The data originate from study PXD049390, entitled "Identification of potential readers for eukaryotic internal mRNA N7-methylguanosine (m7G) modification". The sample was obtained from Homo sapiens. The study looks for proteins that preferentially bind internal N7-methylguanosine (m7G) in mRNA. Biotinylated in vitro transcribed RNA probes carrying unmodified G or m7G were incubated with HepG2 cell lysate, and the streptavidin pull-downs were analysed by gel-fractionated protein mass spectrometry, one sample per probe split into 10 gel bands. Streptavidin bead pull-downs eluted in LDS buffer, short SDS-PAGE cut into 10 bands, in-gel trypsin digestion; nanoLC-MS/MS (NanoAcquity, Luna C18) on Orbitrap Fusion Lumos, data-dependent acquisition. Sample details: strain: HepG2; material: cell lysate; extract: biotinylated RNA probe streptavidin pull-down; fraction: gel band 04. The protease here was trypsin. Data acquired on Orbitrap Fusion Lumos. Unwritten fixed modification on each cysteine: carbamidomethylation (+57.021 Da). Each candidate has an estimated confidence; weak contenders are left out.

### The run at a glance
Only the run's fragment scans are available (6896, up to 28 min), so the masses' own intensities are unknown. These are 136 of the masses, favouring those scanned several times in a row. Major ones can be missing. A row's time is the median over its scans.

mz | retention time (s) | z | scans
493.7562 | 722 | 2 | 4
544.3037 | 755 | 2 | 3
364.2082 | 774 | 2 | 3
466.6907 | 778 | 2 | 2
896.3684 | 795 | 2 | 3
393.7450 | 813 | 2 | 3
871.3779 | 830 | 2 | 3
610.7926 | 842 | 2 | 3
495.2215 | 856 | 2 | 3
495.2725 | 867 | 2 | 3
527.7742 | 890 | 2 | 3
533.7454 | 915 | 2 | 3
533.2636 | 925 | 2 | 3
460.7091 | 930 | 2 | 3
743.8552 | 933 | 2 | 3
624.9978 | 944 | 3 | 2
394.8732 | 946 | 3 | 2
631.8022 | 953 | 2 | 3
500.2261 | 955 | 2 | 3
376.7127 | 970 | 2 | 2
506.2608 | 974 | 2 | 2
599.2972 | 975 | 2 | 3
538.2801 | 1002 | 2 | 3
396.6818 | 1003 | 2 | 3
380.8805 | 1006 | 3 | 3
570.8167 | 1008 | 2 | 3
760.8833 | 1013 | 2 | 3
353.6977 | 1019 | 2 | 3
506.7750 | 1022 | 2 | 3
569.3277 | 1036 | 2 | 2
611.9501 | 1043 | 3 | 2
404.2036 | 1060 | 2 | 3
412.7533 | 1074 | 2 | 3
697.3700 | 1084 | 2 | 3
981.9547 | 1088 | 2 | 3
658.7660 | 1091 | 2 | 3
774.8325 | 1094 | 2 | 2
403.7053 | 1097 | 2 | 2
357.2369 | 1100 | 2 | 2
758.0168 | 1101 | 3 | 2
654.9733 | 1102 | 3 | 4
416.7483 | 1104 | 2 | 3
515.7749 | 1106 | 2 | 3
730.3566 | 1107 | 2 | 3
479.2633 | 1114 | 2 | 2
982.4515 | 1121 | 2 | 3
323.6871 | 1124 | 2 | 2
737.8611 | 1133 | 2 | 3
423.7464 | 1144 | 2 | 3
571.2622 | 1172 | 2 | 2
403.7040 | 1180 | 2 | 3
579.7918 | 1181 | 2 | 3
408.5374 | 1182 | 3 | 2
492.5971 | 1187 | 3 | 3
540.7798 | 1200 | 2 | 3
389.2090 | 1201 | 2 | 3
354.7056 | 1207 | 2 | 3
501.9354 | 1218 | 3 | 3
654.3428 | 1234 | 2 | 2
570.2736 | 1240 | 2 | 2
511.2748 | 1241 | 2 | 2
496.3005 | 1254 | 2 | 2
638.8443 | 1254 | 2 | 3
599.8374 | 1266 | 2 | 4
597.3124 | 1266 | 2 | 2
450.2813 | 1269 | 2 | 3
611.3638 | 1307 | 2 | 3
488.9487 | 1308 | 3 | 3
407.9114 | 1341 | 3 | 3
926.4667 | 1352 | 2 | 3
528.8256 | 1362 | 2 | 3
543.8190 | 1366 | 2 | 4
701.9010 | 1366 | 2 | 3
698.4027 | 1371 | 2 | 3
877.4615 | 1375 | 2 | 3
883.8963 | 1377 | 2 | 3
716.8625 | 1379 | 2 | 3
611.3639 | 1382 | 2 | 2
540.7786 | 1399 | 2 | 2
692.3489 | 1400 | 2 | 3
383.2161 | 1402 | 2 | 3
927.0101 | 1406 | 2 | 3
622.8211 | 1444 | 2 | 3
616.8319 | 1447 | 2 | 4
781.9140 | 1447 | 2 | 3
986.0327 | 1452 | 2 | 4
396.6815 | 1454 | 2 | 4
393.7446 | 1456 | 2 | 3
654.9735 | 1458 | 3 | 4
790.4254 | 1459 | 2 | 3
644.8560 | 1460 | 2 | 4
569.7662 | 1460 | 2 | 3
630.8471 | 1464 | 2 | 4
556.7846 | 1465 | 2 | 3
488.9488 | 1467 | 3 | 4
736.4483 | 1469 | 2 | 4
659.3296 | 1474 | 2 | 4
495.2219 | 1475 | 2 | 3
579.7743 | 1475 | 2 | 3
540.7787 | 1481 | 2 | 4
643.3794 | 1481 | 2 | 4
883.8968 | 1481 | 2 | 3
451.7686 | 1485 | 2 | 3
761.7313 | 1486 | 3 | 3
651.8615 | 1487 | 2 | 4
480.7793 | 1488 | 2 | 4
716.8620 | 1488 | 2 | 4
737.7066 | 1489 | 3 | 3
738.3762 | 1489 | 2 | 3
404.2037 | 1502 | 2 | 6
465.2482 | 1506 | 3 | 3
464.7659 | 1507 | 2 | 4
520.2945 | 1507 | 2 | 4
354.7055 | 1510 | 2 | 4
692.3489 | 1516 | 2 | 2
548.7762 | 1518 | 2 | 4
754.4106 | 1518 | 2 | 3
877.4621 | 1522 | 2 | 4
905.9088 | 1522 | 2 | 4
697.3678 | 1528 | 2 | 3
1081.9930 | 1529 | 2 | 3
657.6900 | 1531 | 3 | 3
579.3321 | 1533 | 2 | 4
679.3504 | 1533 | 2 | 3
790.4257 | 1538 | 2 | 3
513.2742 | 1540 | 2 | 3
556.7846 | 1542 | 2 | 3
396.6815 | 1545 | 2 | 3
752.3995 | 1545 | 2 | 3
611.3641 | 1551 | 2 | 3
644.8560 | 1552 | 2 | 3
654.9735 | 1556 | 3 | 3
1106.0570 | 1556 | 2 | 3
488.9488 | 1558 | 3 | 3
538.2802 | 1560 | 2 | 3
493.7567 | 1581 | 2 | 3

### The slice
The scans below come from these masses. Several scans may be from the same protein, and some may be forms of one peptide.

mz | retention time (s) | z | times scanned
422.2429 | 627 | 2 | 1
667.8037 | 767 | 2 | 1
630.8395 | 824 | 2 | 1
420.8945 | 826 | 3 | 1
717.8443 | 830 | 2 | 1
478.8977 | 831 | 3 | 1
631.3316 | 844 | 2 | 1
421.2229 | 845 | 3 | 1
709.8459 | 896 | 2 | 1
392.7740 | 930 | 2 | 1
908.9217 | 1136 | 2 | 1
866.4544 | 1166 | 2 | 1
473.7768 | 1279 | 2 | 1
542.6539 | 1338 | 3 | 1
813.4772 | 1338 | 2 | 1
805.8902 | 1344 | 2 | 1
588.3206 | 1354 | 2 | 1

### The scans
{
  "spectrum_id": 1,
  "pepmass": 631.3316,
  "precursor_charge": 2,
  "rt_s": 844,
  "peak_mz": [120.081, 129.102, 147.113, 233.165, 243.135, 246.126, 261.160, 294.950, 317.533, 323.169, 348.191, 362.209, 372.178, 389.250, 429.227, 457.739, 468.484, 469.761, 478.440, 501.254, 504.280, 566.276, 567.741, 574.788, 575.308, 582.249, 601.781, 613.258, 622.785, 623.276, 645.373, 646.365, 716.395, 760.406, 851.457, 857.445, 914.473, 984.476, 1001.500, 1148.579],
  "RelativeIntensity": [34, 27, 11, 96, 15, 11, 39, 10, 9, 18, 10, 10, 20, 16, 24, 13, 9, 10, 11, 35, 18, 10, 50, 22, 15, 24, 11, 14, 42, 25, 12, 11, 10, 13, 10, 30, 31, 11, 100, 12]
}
Suggested sequence: LFSGPNAAN(deam)NKK
Confidence: 90%
Alternative assignments: LFSGPN(deam)AANNKK [5%]
Source protein: Spermatid perinuclear RNA-binding protein (STRBP, Q96SI9)
What each peak is (best match):
imm(F) 120.081
y1-H2O 129.102
y1 147.113
a2 233.165
b2 261.160
b3 348.191
y3 389.250
y8^2 429.227
y9^2 457.739
y10^2 501.254
y4 504.280
y11-NH3^2 566.276
y11^2 574.788
y5 575.308
y7 760.406
y8 857.445
y9 914.473
y10-NH3 984.476
y10 1001.500
y11 1148.579

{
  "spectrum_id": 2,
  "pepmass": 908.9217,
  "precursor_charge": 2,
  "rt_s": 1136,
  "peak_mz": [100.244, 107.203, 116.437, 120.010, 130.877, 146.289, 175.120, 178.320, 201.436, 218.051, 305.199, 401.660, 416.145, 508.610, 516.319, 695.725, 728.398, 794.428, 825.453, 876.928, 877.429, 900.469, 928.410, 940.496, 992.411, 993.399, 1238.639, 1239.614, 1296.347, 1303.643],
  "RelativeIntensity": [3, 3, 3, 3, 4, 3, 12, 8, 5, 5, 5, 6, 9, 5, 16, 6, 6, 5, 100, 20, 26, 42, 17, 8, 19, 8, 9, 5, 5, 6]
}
Suggested sequence: DGENVSM(ox)KDPPDLLDR
Confidence: 90%
Alternative assignments: none found
Source protein: Spermatid perinuclear RNA-binding protein (STRBP, Q96SI9)
What each peak is:
y1 175.120
b4 416.145
y4 516.319
y6 728.398
y7 825.453
parent-CH4SO^2 876.928
parent-CH4SO^2+i 877.429
b9-CH4SO 928.410
b9 992.411
y11-CH4SO 1238.639

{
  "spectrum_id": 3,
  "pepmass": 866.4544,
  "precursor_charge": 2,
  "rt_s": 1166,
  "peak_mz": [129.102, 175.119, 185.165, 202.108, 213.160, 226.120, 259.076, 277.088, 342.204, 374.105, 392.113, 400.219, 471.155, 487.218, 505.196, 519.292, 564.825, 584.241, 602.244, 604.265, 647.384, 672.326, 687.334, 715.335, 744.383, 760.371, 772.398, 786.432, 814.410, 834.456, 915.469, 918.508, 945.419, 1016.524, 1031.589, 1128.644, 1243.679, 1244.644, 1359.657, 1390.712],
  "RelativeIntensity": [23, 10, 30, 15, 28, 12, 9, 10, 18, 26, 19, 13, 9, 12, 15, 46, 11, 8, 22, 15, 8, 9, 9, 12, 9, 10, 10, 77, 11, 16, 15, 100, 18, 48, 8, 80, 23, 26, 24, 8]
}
Suggested sequence: VLEM(ox)DPLPSSKPFQK
Confidence: 99%
Alternative assignments: none found
Source protein: Spermatid perinuclear RNA-binding protein (STRBP, Q96SI9)
What each peak is:
y1-H2O 129.102
a2 185.165
b2 213.160
internal EM(ox)-H2O 259.076
internal EM(ox) 277.088
b3 342.204
internal EM(ox)D-H2O 374.105
internal EM(ox)D 392.113
internal PSSK 400.219
internal LEM(ox)D 505.196
y4 519.292
y10^2 564.825
b5 604.265
y5 647.384
y12-NH3^2 687.334
y13^2 760.371
b7 814.410
parent-CH4SO^2 834.456
y8 918.508
y9 1031.589
y10 1128.644
y11 1243.679
y12 1390.712

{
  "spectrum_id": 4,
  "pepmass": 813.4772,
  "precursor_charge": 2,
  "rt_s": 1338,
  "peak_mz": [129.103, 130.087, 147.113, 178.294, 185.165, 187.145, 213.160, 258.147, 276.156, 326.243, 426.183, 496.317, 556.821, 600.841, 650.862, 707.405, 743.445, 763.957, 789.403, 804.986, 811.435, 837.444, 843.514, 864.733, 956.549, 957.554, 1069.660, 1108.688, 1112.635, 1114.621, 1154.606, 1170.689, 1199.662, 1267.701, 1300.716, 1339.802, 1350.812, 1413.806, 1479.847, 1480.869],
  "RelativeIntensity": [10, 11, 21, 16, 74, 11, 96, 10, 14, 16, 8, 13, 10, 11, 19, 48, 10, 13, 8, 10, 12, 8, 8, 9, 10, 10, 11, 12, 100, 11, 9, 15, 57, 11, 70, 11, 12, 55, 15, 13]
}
Suggested sequence: VILTSPLIRDELEK
Confidence: 99%
Alternative assignments: none found
Source protein: Spermatid perinuclear RNA-binding protein (STRBP, Q96SI9)
What each peak is:
y1-H2O 129.103
y1-NH3 130.087
y1 147.113
a2 185.165
b2 213.160
y2-H2O 258.147
y2 276.156
b3 326.243
b5-H2O 496.317
y9^2 556.821
y11^2 650.862
y12^2 707.405
y13^2 763.957
y6 789.403
b10 1108.688
y9 1112.635
y10 1199.662
y11 1300.716
b12 1350.812
y12 1413.806
b13 1479.847

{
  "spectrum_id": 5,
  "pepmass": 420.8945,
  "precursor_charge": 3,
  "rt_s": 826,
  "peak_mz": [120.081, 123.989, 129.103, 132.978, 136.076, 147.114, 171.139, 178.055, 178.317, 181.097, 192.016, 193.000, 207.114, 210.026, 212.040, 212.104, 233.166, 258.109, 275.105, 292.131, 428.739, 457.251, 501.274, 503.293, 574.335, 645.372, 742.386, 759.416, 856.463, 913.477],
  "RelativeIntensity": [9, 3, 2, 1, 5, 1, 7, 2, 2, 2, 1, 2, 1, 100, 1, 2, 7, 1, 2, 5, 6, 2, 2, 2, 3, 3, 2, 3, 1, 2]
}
Relative to scan 1, the neutral mass is about 0.99 Da lighter. The peaks in common include that scan's y1. Shifted by that mass, divided by the ion's charge: that scan's y4 to 503.293, y5 to 574.335, y7 to 759.416, y8 to 856.463, y8^2 to 428.739.
Suggested sequence: LFSGPNAANNKK
Confidence: 99%
Alternative assignments: none found
Source protein: Spermatid perinuclear RNA-binding protein (STRBP, Q96SI9)
What each peak is:
imm(F) 120.081
y1-H2O 129.103
y1 147.114
a2 233.166
internal FSG 292.131
y8^2 428.739
y9^2 457.251
y4 503.293
y5 574.335
y6 645.372
y7-NH3 742.386
y7 759.416
y8 856.463

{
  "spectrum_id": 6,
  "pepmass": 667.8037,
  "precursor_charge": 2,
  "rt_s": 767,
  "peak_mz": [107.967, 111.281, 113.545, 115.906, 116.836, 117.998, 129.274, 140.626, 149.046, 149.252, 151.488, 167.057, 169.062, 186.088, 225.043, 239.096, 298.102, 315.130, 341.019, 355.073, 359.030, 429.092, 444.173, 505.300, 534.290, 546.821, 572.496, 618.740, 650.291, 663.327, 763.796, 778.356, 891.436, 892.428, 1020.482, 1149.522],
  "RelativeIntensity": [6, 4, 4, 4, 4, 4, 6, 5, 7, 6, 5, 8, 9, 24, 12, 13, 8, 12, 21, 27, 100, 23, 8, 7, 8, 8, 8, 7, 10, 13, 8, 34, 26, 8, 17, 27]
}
Suggested sequence: GQEEIDEACKR
Confidence: 99%
Alternative assignments: none found
Source protein: ATP-dependent RNA helicase DHX15 (DHX15, O43143)
What each peak is:
b2-NH3 169.062
b2 186.088
b3-NH3 298.102
b3 315.130
b4 444.173
y4 534.290
y5 663.327
y6 778.356
y7 891.436
y8 1020.482
y9 1149.522

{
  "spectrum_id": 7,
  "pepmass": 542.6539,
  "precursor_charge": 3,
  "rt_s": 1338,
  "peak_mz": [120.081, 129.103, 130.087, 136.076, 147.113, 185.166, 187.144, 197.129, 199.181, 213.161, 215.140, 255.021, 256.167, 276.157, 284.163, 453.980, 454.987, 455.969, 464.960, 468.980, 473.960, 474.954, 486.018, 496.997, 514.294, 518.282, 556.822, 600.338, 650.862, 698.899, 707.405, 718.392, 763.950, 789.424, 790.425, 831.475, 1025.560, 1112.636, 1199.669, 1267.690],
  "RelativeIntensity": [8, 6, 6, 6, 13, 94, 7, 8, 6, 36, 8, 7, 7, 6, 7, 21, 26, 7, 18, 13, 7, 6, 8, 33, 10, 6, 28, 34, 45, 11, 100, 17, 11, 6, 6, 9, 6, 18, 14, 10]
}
Same neutral mass as scan 4, at another charge and at about the same time. Shared peaks include scan 4's y1, y2, y9, y9^2, y10, y11^2, y12^2 and y13^2.
Suggested sequence: VILTSPLIRDELEK
Confidence: 99%
Alternative assignments: none found
Source protein: Spermatid perinuclear RNA-binding protein (STRBP, Q96SI9)
What each peak is:
y1-H2O 129.103
y1-NH3 130.087
y1 147.113
a2 185.166
internal LT-CO 187.144
internal LT-H2O 197.129
b2 213.161
internal LT 215.140
y2 276.157
y4 518.282
y9^2 556.822
y10^2 600.338
y11^2 650.862
y12^2 707.405
y13^2 763.950
y9 1112.636
y10 1199.669

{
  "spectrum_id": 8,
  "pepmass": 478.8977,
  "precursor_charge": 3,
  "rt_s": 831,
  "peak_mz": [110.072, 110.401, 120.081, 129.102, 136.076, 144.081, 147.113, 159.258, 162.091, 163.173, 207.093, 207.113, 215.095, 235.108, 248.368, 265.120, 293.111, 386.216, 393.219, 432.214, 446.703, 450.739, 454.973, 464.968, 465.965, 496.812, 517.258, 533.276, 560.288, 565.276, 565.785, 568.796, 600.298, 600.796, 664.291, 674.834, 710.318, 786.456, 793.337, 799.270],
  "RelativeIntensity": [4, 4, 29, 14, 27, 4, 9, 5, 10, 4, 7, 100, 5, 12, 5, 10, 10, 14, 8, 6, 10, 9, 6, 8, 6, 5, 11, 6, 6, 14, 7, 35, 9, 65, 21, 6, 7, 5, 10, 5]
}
Suggested sequence: SFANDDRHVM(ox)VK
Confidence: 90%
Alternative assignments: none found
Source protein: Spermatid perinuclear RNA-binding protein (STRBP, Q96SI9)
What each peak is:
imm(H) 110.072
imm(F) 120.081
y1-H2O 129.102
y1 147.113
a2 207.113
b2 235.108
y3 393.219
y7^2 450.739
y9-CH4SO^2 533.276
y9^2 565.276
y10-CH4SO^2 568.796
y10^2 600.796

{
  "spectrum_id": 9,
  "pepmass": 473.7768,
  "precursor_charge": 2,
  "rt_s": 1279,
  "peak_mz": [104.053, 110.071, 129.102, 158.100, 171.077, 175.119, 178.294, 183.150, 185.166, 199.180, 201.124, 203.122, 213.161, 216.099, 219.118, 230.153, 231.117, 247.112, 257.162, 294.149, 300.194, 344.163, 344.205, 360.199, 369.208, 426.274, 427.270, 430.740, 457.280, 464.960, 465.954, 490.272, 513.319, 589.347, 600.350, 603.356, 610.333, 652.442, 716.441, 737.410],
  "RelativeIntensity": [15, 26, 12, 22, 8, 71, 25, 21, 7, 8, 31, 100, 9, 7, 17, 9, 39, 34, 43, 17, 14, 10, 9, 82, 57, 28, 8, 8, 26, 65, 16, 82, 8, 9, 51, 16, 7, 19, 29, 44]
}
Suggested sequence: MVLLPVM(ox)K
Confidence: 99%
Alternative assignments: none found
Source protein: Spermatid perinuclear RNA-binding protein (STRBP, Q96SI9)
What each peak is:
imm(M) 104.053
y1-H2O 129.102
a2 203.122
y2-CH4SO 230.153
b2 231.117
y2 294.149
internal PVM(ox) 344.163
b3 344.205
y4-CH4SO 426.274
y4 490.272
y5 603.356
y6-CH4SO 652.442
y6 716.441

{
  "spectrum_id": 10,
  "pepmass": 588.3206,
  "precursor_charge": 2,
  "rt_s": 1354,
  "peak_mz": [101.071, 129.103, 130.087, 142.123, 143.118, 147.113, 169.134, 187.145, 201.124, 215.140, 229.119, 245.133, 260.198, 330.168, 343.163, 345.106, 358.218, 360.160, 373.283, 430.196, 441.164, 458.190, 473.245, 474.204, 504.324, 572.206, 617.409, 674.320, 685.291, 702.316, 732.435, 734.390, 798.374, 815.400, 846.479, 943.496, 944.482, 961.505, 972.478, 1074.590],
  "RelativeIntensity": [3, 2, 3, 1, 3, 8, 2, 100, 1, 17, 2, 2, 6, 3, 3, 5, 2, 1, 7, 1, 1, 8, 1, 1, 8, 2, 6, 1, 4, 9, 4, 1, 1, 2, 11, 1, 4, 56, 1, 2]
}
Suggested sequence: SGIQNTAMLLK
Confidence: 20%
Alternative assignments: TLVLVSPGDM(ox)K [5%]
What each peak is (best match):
imm(Q) 101.071
y1-H2O 129.103
y1-NH3 130.087
y1 147.113
y2 260.198
y3 373.283
y4 504.324

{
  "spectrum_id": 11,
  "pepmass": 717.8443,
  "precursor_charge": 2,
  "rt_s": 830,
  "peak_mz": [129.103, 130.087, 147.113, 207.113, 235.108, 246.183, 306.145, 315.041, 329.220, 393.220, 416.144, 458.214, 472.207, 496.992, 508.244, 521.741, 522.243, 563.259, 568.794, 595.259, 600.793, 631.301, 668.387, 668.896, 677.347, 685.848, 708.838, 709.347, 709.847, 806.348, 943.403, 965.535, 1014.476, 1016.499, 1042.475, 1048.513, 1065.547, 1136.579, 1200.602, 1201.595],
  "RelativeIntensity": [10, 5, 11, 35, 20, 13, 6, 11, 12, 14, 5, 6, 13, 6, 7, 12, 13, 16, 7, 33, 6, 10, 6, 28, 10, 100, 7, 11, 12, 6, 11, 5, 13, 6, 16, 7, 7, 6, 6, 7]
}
The same neutral mass as scan 8, at another charge and at about the same time. The peaks in common include that scan's b2, y1, y3 and y10^2.
Suggested sequence: SFANDDRHVM(ox)VK
Confidence: 98%
Alternative assignments: none found
Source protein: Spermatid perinuclear RNA-binding protein (STRBP, Q96SI9)
What each peak is:
y1-H2O 129.103
y1-NH3 130.087
y1 147.113
a2 207.113
b2 235.108
y2 246.183
b3 306.145
y3-CH4SO 329.220
y3 393.220
internal ANDD 416.144
b8^2 472.207
b9^2 521.741
b9^2+i 522.243
y10-CH4SO^2 568.794
b10^2 595.259
y10^2 600.793
parent-CH4SO^2 685.848
parent-H2O^2 708.838
b7 806.348
b8 943.403
a9 1014.476
b9 1042.475
y9-CH4SO 1065.547
y10-CH4SO 1136.579
y10 1200.602

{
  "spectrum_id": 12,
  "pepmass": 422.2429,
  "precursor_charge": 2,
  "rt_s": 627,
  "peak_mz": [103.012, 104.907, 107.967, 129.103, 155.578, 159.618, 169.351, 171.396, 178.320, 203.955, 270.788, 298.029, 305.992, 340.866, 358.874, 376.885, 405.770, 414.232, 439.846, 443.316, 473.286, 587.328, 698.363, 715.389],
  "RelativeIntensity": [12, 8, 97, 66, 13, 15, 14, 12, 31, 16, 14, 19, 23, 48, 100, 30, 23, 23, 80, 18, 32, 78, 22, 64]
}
Suggested sequence: KQNGAIGR
Confidence: 90%
Alternative assignments: none found
Source protein: ATP-dependent RNA helicase DHX15 (DHX15, O43143)
What each peak is:
y5 473.286
y6 587.328
y7-NH3 698.363
y7 715.389

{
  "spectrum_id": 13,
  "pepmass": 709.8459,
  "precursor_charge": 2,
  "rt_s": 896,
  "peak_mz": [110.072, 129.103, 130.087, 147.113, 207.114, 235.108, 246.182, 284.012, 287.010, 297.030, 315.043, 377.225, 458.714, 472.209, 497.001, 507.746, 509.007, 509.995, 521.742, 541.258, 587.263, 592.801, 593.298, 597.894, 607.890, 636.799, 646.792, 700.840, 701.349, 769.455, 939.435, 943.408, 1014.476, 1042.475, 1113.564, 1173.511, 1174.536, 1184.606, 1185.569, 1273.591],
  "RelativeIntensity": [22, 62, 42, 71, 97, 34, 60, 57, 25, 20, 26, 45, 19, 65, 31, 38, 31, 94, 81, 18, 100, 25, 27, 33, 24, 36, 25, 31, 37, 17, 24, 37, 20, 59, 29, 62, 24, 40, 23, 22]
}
Relative to scan 8, this peptide measures about 15.99 Da lighter. Recurring here: that scan's b2 and y1. Moved by the same mass, divided by the ion's charge: scan 8's y3 to 377.225, y10^2 to 592.801.
Suggested sequence: SFANDDRHVMVK
Confidence: 99%
Alternative assignments: none found
Source protein: Spermatid perinuclear RNA-binding protein (STRBP, Q96SI9)
What each peak is:
imm(H) 110.072
y1-H2O 129.103
y1-NH3 130.087
y1 147.113
a2 207.114
b2 235.108
y2 246.182
y3 377.225
b8^2 472.209
b9^2 521.742
b10^2 587.263
y10^2 592.801
y10^2+i 593.298
b11^2 636.799
parent-H2O^2 700.840
y6 769.455
b8 943.408
a9 1014.476
b9 1042.475
y9 1113.564
b10 1173.511
y10 1184.606

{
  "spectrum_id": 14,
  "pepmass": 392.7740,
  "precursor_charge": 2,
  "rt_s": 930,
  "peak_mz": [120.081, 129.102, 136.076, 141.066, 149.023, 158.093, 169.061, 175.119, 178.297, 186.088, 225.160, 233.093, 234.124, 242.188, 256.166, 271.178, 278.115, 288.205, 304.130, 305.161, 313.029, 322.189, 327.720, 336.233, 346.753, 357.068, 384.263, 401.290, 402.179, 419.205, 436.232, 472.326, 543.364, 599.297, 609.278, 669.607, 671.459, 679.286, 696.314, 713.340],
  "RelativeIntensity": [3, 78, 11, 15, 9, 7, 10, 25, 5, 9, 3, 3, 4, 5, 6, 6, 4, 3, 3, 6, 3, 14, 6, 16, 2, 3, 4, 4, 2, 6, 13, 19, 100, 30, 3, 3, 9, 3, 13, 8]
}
Suggested sequence: LKAALIR
Confidence: 90%
Alternative assignments: none found
What each peak is:
y1-NH3 158.093
y1 175.119
b2-NH3 225.160
b2 242.188
internal AAL 256.166
y2-NH3 271.178
y2 288.205
y6-NH3^2 327.720
y6^2 336.233
b4 384.263
y3 401.290
y4 472.326
y5 543.364
y6 671.459

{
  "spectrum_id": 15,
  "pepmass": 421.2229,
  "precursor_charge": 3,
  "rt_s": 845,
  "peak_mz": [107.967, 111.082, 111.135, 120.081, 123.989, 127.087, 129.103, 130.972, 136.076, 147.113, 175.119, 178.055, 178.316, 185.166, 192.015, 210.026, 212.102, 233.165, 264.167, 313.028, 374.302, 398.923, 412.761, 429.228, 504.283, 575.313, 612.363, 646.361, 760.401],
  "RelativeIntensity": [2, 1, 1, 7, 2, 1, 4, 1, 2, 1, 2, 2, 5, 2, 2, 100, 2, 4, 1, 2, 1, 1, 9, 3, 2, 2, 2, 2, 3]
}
Suggested sequence: LFSGPNAAN(deam)NKK
Confidence: 50%
Alternative assignments: LFSGPNAANN(deam)KK [40%]
Source protein: Spermatid perinuclear RNA-binding protein (STRBP, Q96SI9)
What each peak is (best match):
imm(F) 120.081
y1-H2O 129.103
y1 147.113
a2 233.165
y8^2 429.228
y4 504.283
y5 575.313
y6 646.361
y7 760.401

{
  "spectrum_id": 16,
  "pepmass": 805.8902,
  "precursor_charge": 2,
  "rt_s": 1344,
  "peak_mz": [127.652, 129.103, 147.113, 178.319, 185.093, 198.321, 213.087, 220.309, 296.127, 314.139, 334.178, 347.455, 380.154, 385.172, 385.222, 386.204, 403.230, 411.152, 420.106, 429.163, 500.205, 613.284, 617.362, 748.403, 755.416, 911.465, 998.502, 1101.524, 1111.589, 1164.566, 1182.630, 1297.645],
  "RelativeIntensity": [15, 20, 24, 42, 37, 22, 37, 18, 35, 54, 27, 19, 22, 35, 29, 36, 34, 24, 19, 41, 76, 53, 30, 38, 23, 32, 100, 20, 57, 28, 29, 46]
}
Suggested sequence: DPTDALSYMTIQQK
Confidence: 99%
Alternative assignments: none found
Source protein: Spermatid perinuclear RNA-binding protein (STRBP, Q96SI9)
What each peak is:
y1-H2O 129.103
y1 147.113
a2 185.093
b2 213.087
b3-H2O 296.127
b3 314.139
internal PTDA 385.172
y3-H2O 385.222
y3-NH3 386.204
y3 403.230
b4-H2O 411.152
b4 429.163
b5 500.205
b6 613.284
y5 617.362
y6 748.403
y7 911.465
y8 998.502
y9 1111.589
y10 1182.630
y11 1297.645

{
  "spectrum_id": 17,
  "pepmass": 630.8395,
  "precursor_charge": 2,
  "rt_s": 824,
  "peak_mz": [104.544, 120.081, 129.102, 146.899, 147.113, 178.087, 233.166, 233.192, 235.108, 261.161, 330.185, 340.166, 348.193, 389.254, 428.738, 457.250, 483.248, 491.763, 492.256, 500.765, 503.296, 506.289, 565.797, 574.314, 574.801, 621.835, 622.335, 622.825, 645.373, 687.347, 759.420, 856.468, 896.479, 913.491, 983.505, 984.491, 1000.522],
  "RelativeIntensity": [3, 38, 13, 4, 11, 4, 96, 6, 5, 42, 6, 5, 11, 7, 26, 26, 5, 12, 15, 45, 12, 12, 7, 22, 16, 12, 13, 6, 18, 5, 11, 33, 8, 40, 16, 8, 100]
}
Same neutral mass as scan 5, in a different charge state and at about the same time. Shared peaks include that scan's y1, y4, y6, y7, y8, y8^2 and y9^2.
Suggested sequence: LFSGPNAANNKK
Confidence: 99%
Alternative assignments: none found
Source protein: Spermatid perinuclear RNA-binding protein (STRBP, Q96SI9)
What each peak is:
imm(F) 120.081
y1-H2O 129.102
y1 147.113
a2 233.166
internal FS 235.108
b2 261.161
b3-H2O 330.185
b3 348.193
y3 389.254
y8^2 428.738
y9^2 457.250
y10-H2O^2 491.763
y10-NH3^2 492.256
y10^2 500.765
y4 503.296
parent-H2O^2 621.835
parent-NH3^2 622.335
y6 645.373
b7 687.347
y7 759.420
y8 856.468
y9 913.491
y10-NH3 983.505
y10 1000.522

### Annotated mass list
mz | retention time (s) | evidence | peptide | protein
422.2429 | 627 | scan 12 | KQNGAIGR | DHX15
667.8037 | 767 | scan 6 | GQEEIDEACKR | DHX15
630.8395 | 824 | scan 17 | LFSGPNAANNKK | STRBP
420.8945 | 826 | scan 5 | LFSGPNAANNKK | STRBP
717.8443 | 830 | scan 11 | SFANDDRHVM(ox)VK | STRBP
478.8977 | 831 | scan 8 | SFANDDRHVM(ox)VK | STRBP
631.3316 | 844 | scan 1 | LFSGPNAAN(deam)NKK (site uncertain) | STRBP
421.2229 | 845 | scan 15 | LFSGPNAAN(deam)NKK (site uncertain) | STRBP
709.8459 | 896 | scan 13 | SFANDDRHVMVK | STRBP
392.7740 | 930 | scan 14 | LKAALIR | -
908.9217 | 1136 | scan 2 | DGENVSM(ox)KDPPDLLDR | STRBP
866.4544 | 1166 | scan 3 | VLEM(ox)DPLPSSKPFQK | STRBP
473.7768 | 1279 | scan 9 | MVLLPVM(ox)K | STRBP
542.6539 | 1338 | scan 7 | VILTSPLIRDELEK | STRBP
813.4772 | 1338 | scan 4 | VILTSPLIRDELEK | STRBP
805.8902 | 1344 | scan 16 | DPTDALSYMTIQQK | STRBP
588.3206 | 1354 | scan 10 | SGIQNTAMLLK (only a guess) | -

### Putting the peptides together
- Scans 1, 2, 3, 4, 5, 7, 8, 9, 11, 13, 15, 16 and 17: 7 peptides of Spermatid perinuclear RNA-binding protein (STRBP, Q96SI9). These scans cover residues 6-17, 162-175, 177-192, 290-303, 325-339, 574-585 and 653-660 of its 672 residues.
- Scans 6 and 12: 2 peptides of ATP-dependent RNA helicase DHX15 (DHX15, O43143). These scans cover residues 358-368 and 408-415 of its 795 residues.